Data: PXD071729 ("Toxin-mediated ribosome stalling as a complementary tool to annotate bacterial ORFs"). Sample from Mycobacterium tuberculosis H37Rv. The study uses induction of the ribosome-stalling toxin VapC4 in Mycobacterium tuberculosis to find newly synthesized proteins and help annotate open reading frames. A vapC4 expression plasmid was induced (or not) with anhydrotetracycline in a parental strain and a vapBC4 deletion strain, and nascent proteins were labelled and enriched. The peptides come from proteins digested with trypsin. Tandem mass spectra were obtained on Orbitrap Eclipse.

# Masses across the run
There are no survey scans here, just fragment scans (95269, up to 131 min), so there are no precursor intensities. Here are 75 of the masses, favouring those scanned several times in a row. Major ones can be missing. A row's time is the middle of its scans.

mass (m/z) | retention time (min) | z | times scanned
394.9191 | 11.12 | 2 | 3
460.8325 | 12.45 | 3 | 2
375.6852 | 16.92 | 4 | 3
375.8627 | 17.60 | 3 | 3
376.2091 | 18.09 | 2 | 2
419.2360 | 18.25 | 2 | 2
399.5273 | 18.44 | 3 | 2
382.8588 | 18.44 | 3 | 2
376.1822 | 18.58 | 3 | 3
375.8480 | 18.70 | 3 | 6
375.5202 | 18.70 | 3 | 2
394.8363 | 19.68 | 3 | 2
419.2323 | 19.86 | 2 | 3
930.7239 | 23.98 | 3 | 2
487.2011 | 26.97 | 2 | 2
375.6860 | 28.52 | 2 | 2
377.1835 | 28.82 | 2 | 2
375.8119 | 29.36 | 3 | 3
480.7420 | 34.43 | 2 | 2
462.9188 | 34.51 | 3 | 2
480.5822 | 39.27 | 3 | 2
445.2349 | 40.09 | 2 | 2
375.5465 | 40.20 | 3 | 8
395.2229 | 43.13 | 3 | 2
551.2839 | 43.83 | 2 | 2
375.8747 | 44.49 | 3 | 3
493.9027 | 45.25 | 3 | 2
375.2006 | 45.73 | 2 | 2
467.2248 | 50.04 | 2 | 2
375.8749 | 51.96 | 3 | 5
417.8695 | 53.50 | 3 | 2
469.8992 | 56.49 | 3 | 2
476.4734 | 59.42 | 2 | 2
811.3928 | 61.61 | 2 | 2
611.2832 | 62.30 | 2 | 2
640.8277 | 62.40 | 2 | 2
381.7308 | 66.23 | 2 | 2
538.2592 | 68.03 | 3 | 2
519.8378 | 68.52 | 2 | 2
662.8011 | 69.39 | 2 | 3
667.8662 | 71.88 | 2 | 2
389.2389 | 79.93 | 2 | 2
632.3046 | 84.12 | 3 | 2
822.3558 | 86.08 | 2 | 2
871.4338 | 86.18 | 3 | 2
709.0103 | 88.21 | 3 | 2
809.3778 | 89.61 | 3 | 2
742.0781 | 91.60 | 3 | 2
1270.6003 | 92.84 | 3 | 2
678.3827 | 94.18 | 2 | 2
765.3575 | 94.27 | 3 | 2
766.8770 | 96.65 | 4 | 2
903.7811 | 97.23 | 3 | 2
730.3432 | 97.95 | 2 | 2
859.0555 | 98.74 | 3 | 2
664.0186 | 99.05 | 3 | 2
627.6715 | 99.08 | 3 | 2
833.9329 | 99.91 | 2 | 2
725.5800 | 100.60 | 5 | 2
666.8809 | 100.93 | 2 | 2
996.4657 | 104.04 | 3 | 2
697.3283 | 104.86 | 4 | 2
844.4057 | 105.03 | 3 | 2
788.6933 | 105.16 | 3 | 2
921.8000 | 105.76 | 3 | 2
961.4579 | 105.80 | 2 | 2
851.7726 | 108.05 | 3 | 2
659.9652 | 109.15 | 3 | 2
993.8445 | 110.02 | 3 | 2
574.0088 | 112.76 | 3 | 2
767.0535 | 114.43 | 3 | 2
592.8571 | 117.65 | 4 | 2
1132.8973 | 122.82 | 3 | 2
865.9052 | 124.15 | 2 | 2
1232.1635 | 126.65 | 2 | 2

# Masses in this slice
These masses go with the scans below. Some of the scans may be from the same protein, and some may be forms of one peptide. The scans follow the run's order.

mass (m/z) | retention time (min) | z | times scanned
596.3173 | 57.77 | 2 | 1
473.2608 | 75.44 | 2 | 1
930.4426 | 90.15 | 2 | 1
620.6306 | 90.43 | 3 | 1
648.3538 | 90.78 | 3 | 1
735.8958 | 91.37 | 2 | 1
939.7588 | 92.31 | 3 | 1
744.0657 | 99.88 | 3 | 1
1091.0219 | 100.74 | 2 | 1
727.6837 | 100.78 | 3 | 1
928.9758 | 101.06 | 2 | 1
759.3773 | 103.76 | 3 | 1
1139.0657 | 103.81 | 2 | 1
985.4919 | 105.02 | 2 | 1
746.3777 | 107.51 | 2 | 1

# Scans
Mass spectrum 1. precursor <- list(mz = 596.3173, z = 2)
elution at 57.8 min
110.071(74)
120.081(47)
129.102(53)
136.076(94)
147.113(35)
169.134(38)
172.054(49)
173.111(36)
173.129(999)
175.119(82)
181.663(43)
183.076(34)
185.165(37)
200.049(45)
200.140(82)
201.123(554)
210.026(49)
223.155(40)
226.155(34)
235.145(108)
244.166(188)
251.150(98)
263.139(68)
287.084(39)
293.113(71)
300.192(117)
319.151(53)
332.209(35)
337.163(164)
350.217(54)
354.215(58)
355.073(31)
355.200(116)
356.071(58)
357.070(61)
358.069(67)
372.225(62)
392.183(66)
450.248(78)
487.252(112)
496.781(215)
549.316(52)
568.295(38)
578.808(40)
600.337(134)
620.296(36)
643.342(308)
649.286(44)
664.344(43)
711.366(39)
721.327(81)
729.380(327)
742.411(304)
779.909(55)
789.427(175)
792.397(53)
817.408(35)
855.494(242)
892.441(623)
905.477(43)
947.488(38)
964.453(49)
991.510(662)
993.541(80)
What each peak is: {"129.102": "y1-H2O", "136.076": "imm Y", "147.113": "y1", "173.129": "a2", "201.123": "b2", "226.155": "y2-H2O", "235.145": "int. VY-CO", "244.166": "y2", "263.139": "int. VY", "293.113": "int. YE", "300.192": "b3", "354.215": "y3-H2O", "355.200": "y3-NH3", "372.225": "y3", "392.183": "int. VYE", "487.252": "y4", "600.337": "y5", "711.366": "y6-H2O", "729.380": "y6", "892.441": "y7", "991.510": "y8"}
Peptide matches:
1) TVVYELDQPK, 65%
2) TVVYEIDQPK, 30%
Mass alone cannot separate the I and L versions.
Likely co-fragmented peptide: AQHLVPELER (2+, m/z 596.33): y1 175.119, b3 337.163, b4 450.248, b5 549.316, y5 643.342, y6 742.411, y7 855.494

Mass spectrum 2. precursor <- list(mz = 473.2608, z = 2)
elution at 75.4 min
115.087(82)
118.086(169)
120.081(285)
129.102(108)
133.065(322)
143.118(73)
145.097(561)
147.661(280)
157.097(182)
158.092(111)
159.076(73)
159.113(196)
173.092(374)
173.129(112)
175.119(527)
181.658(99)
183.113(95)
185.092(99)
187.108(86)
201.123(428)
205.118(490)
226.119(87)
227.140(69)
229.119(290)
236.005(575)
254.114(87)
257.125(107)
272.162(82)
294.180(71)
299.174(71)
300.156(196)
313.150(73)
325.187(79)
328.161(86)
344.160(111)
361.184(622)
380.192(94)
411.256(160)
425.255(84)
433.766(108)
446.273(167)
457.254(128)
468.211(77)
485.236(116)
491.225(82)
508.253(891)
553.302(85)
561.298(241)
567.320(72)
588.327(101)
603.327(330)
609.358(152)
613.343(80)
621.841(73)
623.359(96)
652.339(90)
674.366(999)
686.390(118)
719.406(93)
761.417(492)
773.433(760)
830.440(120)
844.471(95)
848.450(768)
What each peak is: {"145.097": "a2", "158.092": "y1-NH3", "173.092": "b2", "175.119": "y1", "272.162": "b3", "300.156": "int. VAE", "325.187": "b4-H2O", "457.254": "y3-NH3", "603.327": "y4", "674.366": "y5", "773.433": "y6", "844.471": "y7"}
Peptide matches:
1) TAVAEWLR, 99%

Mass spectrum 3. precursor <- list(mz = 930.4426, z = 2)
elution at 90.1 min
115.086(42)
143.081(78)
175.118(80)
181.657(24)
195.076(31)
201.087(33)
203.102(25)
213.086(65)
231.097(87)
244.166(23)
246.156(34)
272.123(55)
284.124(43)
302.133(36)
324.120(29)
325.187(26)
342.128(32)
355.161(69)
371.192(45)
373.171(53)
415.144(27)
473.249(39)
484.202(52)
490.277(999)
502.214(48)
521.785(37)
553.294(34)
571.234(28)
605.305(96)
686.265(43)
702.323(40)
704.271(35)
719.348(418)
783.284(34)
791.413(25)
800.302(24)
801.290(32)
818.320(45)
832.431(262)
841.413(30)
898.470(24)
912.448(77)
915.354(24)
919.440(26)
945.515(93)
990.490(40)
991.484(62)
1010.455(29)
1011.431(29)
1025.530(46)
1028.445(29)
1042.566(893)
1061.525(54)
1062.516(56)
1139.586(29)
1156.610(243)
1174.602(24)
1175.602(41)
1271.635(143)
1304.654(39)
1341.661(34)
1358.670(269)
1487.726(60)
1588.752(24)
What each peak is: {"115.086": "a2", "143.081": "b2", "175.118": "y1", "201.087": "int. AE", "203.102": "int. ET-CO", "213.086": "int. DP", "231.097": "int. ET", "246.156": "y2", "272.123": "b3", "284.124": "int. AET-H2O", "302.133": "int. AET", "325.187": "int. NPL", "355.161": "b4-H2O", "373.171": "b4", "473.249": "y4-NH3", "484.202": "b5-H2O", "490.277": "y4", "502.214": "b5", "521.785": "y9++", "553.294": "int. PLIND", "571.234": "b6-H2O", "605.305": "y5", "686.265": "b7-H2O", "702.323": "y6-NH3", "704.271": "b7", "719.348": "y6", "800.302": "b8-H2O", "801.290": "b8-NH3", "818.320": "b8", "832.431": "y7", "945.515": "y8", "1011.431": "b10-NH3", "1025.530": "y9-NH3", "1028.445": "b10", "1042.566": "y9", "1139.586": "y10-NH3", "1156.610": "y10", "1271.635": "y11", "1358.670": "y12", "1487.726": "y13", "1588.752": "y14"}
Peptide matches:
1) AAETESDNPLINDPFAR, 99%

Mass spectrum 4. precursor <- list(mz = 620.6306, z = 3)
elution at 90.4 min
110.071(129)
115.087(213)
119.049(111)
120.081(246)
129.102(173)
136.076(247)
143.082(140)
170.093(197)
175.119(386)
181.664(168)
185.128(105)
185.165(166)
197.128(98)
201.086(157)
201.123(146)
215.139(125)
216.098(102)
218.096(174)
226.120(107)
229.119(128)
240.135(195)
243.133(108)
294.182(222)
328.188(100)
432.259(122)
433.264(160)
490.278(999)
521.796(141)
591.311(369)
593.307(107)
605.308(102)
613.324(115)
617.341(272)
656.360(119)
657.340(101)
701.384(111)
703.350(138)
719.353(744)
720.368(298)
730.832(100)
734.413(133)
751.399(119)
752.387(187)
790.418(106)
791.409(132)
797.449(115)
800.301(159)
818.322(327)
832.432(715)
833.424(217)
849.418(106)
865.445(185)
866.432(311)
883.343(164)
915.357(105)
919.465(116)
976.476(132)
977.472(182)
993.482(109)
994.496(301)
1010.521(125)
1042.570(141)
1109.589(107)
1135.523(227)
Same neutral mass as scan 3, at another charge and at about the same time. Recurring here: that scan's b8, y1, y4, y5, y6, y7, y9 and y9++.
What each peak is: {"115.087": "a2", "120.081": "imm F", "143.082": "b2", "175.119": "y1", "490.278": "y4", "521.796": "y9++", "605.308": "y5", "719.353": "y6", "800.301": "b8-H2O", "818.322": "b8", "832.432": "y7", "915.357": "b9", "1042.570": "y9"}
Peptide matches:
1) AAETESDNPLINDPFAR, 99%

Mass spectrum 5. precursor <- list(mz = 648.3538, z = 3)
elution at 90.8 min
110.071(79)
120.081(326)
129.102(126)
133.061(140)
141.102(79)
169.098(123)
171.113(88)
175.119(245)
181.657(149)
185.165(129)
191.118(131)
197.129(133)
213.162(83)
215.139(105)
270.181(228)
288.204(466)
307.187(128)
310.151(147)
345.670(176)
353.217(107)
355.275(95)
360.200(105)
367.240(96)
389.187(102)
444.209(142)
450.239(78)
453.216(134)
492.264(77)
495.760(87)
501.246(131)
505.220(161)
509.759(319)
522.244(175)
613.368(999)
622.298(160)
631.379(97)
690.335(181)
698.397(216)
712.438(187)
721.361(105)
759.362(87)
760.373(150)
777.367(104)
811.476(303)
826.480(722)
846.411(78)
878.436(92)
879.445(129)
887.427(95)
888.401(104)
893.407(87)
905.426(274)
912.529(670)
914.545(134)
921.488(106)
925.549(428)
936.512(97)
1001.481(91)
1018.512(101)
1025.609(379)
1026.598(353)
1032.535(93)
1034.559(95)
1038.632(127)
What each peak is: {"110.071": "imm H", "141.102": "int. PA-CO", "169.098": "int. PA", "175.119": "y1", "185.165": "int. LV-CO", "197.129": "int. VP", "213.162": "int. LV", "288.204": "y2", "307.187": "y5++", "310.151": "b6++", "345.670": "b7++", "389.187": "b8++", "444.209": "b9-H2O++", "453.216": "b9++", "501.246": "b10-NH3++", "505.220": "b5-NH3", "509.759": "b10++", "522.244": "b5", "613.368": "y5", "690.335": "b7", "712.438": "y6", "759.362": "b8-H2O", "777.367": "b8", "826.480": "y7", "888.401": "b9-NH3", "905.426": "b9", "925.549": "y8", "1001.481": "b10-NH3", "1018.512": "b10", "1038.632": "y9"}
Peptide matches:
1) QHGAQPASQLVNVPIDLR, 99%

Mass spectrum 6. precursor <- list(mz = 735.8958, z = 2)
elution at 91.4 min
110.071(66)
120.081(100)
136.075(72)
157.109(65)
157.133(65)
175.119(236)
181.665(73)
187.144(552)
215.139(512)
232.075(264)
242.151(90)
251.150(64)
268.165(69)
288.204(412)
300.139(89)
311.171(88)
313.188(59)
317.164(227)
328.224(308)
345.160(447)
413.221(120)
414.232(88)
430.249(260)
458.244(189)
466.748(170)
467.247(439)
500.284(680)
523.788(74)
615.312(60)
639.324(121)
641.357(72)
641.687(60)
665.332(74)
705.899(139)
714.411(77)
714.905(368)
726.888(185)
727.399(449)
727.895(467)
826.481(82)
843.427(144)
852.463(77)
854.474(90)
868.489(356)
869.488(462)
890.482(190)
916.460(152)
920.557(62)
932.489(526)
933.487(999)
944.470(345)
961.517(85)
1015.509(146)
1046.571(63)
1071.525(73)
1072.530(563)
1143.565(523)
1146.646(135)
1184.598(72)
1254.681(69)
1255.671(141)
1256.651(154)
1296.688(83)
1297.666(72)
What each peak is: {"157.109": "y1-H2O", "175.119": "y1", "187.144": "a2", "215.139": "b2", "242.151": "int. LAG", "288.204": "y2", "313.188": "int. LAGA", "328.224": "b3", "500.284": "y4", "615.312": "y5", "726.888": "precursor-H2O++", "843.427": "y7", "944.470": "y8", "1015.509": "y9", "1072.530": "y10", "1143.565": "y11", "1256.651": "y12"}
Peptide matches:
1) TLLAGATDLDPDLR, 99%

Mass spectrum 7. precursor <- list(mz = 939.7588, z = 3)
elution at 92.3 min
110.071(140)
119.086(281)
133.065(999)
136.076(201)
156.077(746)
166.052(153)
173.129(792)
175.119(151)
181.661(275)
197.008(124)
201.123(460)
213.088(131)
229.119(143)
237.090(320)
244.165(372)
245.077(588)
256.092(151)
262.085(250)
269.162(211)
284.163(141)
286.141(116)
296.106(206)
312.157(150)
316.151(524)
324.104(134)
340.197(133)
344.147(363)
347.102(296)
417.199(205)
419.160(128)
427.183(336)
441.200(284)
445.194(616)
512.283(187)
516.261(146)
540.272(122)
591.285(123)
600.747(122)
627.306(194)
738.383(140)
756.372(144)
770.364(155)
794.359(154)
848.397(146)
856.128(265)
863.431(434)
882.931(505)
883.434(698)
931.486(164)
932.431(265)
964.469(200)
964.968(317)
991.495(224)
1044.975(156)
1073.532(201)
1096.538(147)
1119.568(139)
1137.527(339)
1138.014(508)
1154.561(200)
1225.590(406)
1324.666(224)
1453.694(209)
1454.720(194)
What each peak is: {"110.071": "imm H", "136.076": "imm Y", "156.077": "y1", "173.129": "a2", "201.123": "b2", "213.088": "int. PD", "229.119": "int. EV", "245.077": "int. DE", "269.162": "y2", "286.141": "int. EVG", "296.106": "int. C(+57.02)Y-CO", "312.157": "int. PDV", "316.151": "b3", "324.104": "int. C(+57.02)Y", "344.147": "int. VDE", "347.102": "int. GEC(+57.02)", "417.199": "a4", "427.183": "b4-H2O", "441.200": "int. PDVE", "445.194": "b4", "512.283": "y5", "627.306": "y6", "863.431": "y8", "882.931": "y16++", "883.434": "y16++ isotope", "964.469": "y17++", "964.968": "y17++ isotope", "991.495": "y9", "1137.527": "y20++", "1154.561": "y10", "1225.590": "y11", "1324.666": "y12", "1453.694": "y13"}
Peptide matches:
1) TVDEVGEC(+57.02)YPDVEVAYQHVDAATIH, 99%

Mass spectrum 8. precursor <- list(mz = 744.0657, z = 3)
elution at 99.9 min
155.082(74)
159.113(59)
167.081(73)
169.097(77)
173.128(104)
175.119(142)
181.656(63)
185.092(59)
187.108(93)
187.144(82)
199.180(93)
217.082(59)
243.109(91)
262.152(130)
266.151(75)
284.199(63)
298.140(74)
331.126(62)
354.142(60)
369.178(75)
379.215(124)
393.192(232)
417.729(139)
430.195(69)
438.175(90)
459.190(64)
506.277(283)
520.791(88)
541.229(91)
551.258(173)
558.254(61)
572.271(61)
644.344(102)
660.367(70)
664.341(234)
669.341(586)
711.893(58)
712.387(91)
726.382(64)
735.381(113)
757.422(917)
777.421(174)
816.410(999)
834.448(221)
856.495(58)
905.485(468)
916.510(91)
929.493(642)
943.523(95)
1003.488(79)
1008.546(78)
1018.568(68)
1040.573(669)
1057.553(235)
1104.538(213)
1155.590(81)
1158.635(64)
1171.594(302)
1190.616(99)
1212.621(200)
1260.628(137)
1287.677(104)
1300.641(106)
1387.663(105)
What each peak is: {"167.081": "int. PS-H2O", "175.119": "y1", "185.092": "int. PS", "284.199": "int. LLG", "379.215": "y7++", "417.729": "b8++", "438.175": "b4", "520.791": "y10++", "551.258": "b5", "644.344": "b13++", "660.367": "y6", "664.341": "b6", "757.422": "y7", "777.421": "b7", "834.448": "b8", "856.495": "y8", "905.485": "b9", "943.523": "y9", "1018.568": "b10", "1040.573": "y10", "1155.590": "y11", "1190.616": "b12", "1212.621": "y12", "1287.677": "b13"}
Peptide matches:
1) NHDAILLGAIGDPSVPSGVLER, 99%
Likely co-fragmented peptide: VSENQLFYLMSR (2+, m/z 743.87): b2 187.108, y2 262.152, y3 393.192, b4 430.195, y4 506.277, b5 558.254, y5 669.341, y6 816.410, y7 929.493, y8 1057.553, y9 1171.594, y10 1300.641, y11 1387.663

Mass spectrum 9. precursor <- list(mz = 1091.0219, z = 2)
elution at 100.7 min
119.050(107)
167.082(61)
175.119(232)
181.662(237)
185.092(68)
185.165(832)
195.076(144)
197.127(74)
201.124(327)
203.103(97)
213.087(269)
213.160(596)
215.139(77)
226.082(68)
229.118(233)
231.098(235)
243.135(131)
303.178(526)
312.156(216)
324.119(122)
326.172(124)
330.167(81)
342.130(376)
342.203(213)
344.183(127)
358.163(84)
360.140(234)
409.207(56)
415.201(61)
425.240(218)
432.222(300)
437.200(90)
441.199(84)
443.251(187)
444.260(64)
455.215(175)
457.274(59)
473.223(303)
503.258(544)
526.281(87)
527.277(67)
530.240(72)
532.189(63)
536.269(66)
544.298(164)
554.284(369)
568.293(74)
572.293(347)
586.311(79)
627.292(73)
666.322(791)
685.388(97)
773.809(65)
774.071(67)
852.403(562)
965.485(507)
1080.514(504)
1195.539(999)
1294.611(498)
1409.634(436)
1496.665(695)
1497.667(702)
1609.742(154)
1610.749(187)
What each peak is: {"175.119": "y1", "185.165": "a2", "201.124": "int. IS", "203.103": "int. ET-CO", "213.087": "int. ET-H2O", "213.160": "b2", "215.139": "int. EI-CO", "229.118": "int. VE", "231.098": "int. ET", "243.135": "int. EI", "303.178": "y2", "312.156": "int. VET-H2O", "326.172": "int. TEI-H2O", "330.167": "int. VET", "342.130": "int. ETE-H2O", "342.203": "b3", "344.183": "int. TEI", "360.140": "int. ETE", "415.201": "int. DLW", "425.240": "b4-H2O", "432.222": "y3", "443.251": "b4", "473.223": "int. ETEI", "503.258": "y4", "544.298": "a5", "554.284": "b5-H2O", "572.293": "b5", "666.322": "y5", "852.403": "y6", "965.485": "y7", "1080.514": "y8", "1195.539": "y9", "1294.611": "y10", "1409.634": "y11", "1496.665": "y12", "1497.667": "y12 isotope", "1609.742": "y13", "1610.749": "y13 isotope"}
Peptide matches:
1) LVETEISDVDDLWYAEQR, 99%

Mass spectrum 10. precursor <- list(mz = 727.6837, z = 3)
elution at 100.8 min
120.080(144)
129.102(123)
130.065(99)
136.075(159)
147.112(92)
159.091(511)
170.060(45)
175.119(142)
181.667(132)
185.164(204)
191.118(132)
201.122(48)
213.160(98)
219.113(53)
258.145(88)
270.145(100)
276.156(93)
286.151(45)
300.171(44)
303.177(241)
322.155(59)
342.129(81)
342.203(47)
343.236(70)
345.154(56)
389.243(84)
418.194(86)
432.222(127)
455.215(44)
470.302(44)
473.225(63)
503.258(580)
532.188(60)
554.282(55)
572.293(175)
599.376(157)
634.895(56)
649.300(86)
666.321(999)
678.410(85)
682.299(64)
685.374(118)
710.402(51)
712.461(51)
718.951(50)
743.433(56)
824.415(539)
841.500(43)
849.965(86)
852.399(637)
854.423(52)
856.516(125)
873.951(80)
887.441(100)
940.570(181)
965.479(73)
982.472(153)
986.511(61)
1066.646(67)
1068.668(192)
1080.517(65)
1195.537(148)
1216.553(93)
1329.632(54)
Same neutral mass as scan 9, in a different charge state and at about the same time. The peaks in common include scan 9's y2, y3, y4, y5, y6, y7, y8 and y9.
What each peak is: {"136.075": "imm Y", "159.091": "imm W", "175.119": "y1", "185.164": "a2", "201.122": "int. IS", "213.160": "b2", "286.151": "y2-NH3", "300.171": "int. LW", "303.177": "y2", "342.203": "b3", "418.194": "y6-NH3++", "432.222": "y3", "473.225": "int. ETEI", "503.258": "y4", "554.282": "b5-H2O", "572.293": "b5", "649.300": "y5-NH3", "666.321": "y5", "685.374": "b6", "852.399": "y6", "887.441": "b8", "965.479": "y7", "986.511": "b9", "1080.517": "y8", "1195.537": "y9", "1216.553": "b11", "1329.632": "b12"}
Peptide matches:
1) LVETEISDVDDLWYAEQR, 99%

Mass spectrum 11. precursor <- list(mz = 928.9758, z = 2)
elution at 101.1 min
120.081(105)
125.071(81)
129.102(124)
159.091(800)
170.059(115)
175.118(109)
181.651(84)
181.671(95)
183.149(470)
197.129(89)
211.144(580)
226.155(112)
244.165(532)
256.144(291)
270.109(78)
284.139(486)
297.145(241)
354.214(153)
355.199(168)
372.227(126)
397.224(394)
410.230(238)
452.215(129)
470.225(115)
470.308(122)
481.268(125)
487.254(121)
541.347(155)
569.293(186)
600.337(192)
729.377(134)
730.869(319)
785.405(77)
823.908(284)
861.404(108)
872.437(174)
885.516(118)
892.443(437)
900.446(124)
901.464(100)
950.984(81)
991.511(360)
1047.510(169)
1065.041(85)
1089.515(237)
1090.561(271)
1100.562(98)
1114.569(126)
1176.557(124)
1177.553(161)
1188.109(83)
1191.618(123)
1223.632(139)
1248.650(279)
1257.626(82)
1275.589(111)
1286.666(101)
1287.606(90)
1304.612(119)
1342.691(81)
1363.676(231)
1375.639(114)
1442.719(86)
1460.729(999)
What each peak is: {"129.102": "y1-H2O", "159.091": "imm W", "183.149": "a2", "211.144": "b2", "226.155": "y2-H2O", "244.165": "y2", "256.144": "int. PW-CO", "270.109": "int. PDG", "284.139": "int. PW", "354.214": "y3-H2O", "355.199": "y3-NH3", "372.227": "y3", "397.224": "b3", "470.225": "y4-NH3", "487.254": "y4", "569.293": "int. PDGTVV", "600.337": "y5", "729.377": "y6", "730.869": "y13++", "823.908": "y14++", "872.437": "y15++", "892.443": "y7", "991.511": "y8", "1191.618": "y10", "1248.650": "y11", "1257.626": "b11", "1363.676": "y12", "1442.719": "y13-H2O", "1460.729": "y13"}
Peptide matches:
1) LPWPDGTVVYELDQPK, 99%

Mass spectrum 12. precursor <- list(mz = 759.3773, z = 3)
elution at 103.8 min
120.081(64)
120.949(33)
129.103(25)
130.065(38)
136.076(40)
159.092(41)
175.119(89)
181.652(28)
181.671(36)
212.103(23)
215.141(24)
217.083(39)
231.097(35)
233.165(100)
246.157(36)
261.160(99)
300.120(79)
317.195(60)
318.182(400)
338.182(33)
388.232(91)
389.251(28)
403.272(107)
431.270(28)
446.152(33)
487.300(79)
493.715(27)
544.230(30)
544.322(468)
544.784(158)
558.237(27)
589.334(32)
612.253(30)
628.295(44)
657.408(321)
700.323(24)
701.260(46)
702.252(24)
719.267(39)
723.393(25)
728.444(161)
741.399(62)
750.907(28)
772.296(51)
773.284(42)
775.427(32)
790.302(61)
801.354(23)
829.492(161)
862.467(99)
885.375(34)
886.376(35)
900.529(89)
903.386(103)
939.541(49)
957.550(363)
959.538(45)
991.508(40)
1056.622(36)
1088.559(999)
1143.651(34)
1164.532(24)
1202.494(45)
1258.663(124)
What each peak is: {"159.092": "imm W", "175.119": "y1", "215.141": "int. IT", "217.083": "b2", "231.097": "int. TE", "246.157": "y2", "317.195": "y3", "388.232": "y4", "446.152": "b4", "487.300": "y5", "544.322": "y6", "657.408": "y7", "701.260": "b6-H2O", "719.267": "b6", "728.444": "y8", "772.296": "b7-H2O", "790.302": "b7", "829.492": "y9", "885.375": "b8-H2O", "886.376": "b8-H2O isotope", "900.529": "y10", "903.386": "b8", "939.541": "y11-H2O", "957.550": "y11", "1056.622": "y12", "1143.651": "y13", "1202.494": "b11-H2O"}
Peptide matches:
1) TDNDSWAITESVGATALGVAAAR, 99%
Likely co-fragmented peptide: IFGLPESSLADTLR (2+, m/z 759.91): b2 261.160, b3 318.182, y3 389.251, b4 431.270, y8 862.467, y9 991.508, y10 1088.559, y12 1258.663

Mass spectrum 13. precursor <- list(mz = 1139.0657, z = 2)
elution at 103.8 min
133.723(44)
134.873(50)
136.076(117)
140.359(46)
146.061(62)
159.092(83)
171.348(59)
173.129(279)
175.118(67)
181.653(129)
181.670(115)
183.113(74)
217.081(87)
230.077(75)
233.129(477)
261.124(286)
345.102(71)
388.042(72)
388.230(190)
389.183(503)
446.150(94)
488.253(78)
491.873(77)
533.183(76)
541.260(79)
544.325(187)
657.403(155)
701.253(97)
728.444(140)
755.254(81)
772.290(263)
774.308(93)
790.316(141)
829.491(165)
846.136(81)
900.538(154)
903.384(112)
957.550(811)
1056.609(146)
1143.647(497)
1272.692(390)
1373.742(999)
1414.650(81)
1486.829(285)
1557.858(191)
What each peak is: {"159.092": "imm W", "175.118": "y1", "217.081": "b2", "230.077": "int. DN", "345.102": "int. DND", "388.230": "y4", "446.150": "b4", "533.183": "b5", "544.325": "y6", "657.403": "y7", "701.253": "b6-H2O", "728.444": "y8", "772.290": "b7-H2O", "829.491": "y9", "900.538": "y10", "903.384": "b8", "957.550": "y11", "1056.609": "y12", "1143.647": "y13", "1272.692": "y14", "1373.742": "y15", "1486.829": "y16", "1557.858": "y17"}
Peptide matches:
1) TDNDSWAITESVGATALGVAAAR with an M+1 precursor, 99%

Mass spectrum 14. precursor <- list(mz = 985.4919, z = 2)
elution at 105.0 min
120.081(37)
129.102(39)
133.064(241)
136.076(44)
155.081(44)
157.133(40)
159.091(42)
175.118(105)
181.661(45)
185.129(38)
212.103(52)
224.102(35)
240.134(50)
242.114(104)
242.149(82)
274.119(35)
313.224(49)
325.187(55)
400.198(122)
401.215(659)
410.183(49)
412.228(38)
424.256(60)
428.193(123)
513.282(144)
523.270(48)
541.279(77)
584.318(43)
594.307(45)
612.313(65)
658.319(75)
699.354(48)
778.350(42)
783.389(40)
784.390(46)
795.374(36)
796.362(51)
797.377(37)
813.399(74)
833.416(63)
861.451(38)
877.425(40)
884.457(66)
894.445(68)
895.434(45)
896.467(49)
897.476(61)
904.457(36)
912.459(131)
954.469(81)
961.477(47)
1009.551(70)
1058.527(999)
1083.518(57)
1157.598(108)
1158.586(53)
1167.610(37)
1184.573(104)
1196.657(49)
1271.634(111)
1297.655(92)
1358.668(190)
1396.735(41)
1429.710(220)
What each peak is: {"120.081": "imm F", "155.081": "b2", "157.133": "int. LA-CO", "159.091": "imm W", "175.118": "y1", "185.129": "int. LA", "224.102": "b3-H2O", "242.114": "b3", "274.119": "int. SW", "325.187": "int. VPGA", "400.198": "a4", "401.215": "y3", "410.183": "b4-H2O", "428.193": "b4", "513.282": "a5", "523.270": "b5-H2O", "541.279": "b5", "584.318": "a6", "594.307": "b6-H2O", "612.313": "b6", "699.354": "b7", "795.374": "b8-H2O", "796.362": "b8-NH3", "813.399": "b8", "833.416": "y7", "894.445": "b9-H2O", "895.434": "b9-NH3", "904.457": "y8", "912.459": "b9", "961.477": "y9", "1058.527": "y10", "1157.598": "y11", "1271.634": "y12", "1358.668": "y13", "1429.710": "y14"}
Peptide matches:
1) PGSWLASNVPGAGFLDPER, 99%

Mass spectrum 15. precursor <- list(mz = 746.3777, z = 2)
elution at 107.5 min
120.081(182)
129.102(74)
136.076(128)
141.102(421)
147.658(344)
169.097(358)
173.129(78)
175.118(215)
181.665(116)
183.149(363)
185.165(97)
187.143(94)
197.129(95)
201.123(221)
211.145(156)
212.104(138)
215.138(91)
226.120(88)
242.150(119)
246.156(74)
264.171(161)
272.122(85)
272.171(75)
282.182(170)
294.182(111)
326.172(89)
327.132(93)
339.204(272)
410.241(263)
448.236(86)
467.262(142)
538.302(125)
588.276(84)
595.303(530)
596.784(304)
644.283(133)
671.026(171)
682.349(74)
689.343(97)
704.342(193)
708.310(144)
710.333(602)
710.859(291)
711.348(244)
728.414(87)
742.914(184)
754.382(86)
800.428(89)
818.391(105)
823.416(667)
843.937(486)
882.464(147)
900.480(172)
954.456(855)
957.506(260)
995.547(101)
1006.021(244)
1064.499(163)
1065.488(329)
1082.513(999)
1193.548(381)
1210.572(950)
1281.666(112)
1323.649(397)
What each peak is: {"120.081": "imm F", "141.102": "a2", "169.097": "b2", "175.118": "y1", "183.149": "int. PI-CO", "211.145": "int. PI", "242.150": "int. IQ", "246.156": "y2", "264.171": "b3-H2O", "282.182": "b3", "339.204": "int. PIQ", "410.241": "b4", "448.236": "y4", "467.262": "int. PIQQ", "538.302": "b5", "595.303": "y5", "596.784": "y10-H2O++", "710.333": "y6", "710.859": "y12++", "823.416": "y7", "954.456": "y8", "1064.499": "y9-H2O", "1065.488": "y9-NH3", "1082.513": "y9", "1193.548": "y10-NH3", "1210.572": "y10", "1323.649": "y11"}
Peptide matches:
1) APIQQMIDFMAAR, 99%

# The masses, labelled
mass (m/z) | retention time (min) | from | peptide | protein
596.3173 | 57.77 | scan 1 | TVVYELDQPK (I or L uncertain) | Rv3767c (or a close relative)
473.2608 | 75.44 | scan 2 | TAVAEWLR | Rv3767c
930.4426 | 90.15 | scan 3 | AAETESDNPLINDPFAR | Rv3767c
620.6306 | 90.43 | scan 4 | AAETESDNPLINDPFAR | Rv3767c
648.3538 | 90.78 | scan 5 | QHGAQPASQLVNVPIDLR | Rv3767c
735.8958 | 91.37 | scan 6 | TLLAGATDLDPDLR | Rv3767c
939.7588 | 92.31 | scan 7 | TVDEVGEC(+57.02)YPDVEVAYQHVDAATIH | leuB
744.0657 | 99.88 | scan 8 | NHDAILLGAIGDPSVPSGVLER | leuB
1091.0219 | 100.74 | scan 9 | LVETEISDVDDLWYAEQR | Rv3767c
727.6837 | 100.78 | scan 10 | LVETEISDVDDLWYAEQR | Rv3767c
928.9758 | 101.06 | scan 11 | LPWPDGTVVYELDQPK | Rv3767c
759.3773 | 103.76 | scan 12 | TDNDSWAITESVGATALGVAAAR | Rv3767c
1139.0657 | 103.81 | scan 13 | TDNDSWAITESVGATALGVAAAR with an M+1 precursor | Rv3767c
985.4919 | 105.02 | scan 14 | PGSWLASNVPGAGFLDPER | Rv3767c
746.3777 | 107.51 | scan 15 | APIQQMIDFMAAR | Rv3767c

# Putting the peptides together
- Scans 1, 2, 3, 4, 5, 6, 9, 10, 11, 12, 13, 14 and 15: 10 peptides of Putative S-adenosyl-L-methionine-dependent methyltransferase Rv3767c (Rv3767c, P9WFH5). These scans cover residues 4-43, 61-87, 120-135, 146-163, 210-228 and 246-271 of its 314 residues. 1 of the peptides could also come from a close relative.
- Scans 7 and 8: 2 peptides of 3-isopropylmalate dehydrogenase (leuB, P9WKK9). These scans cover residues 59-80 and 192-216 of its 336 residues.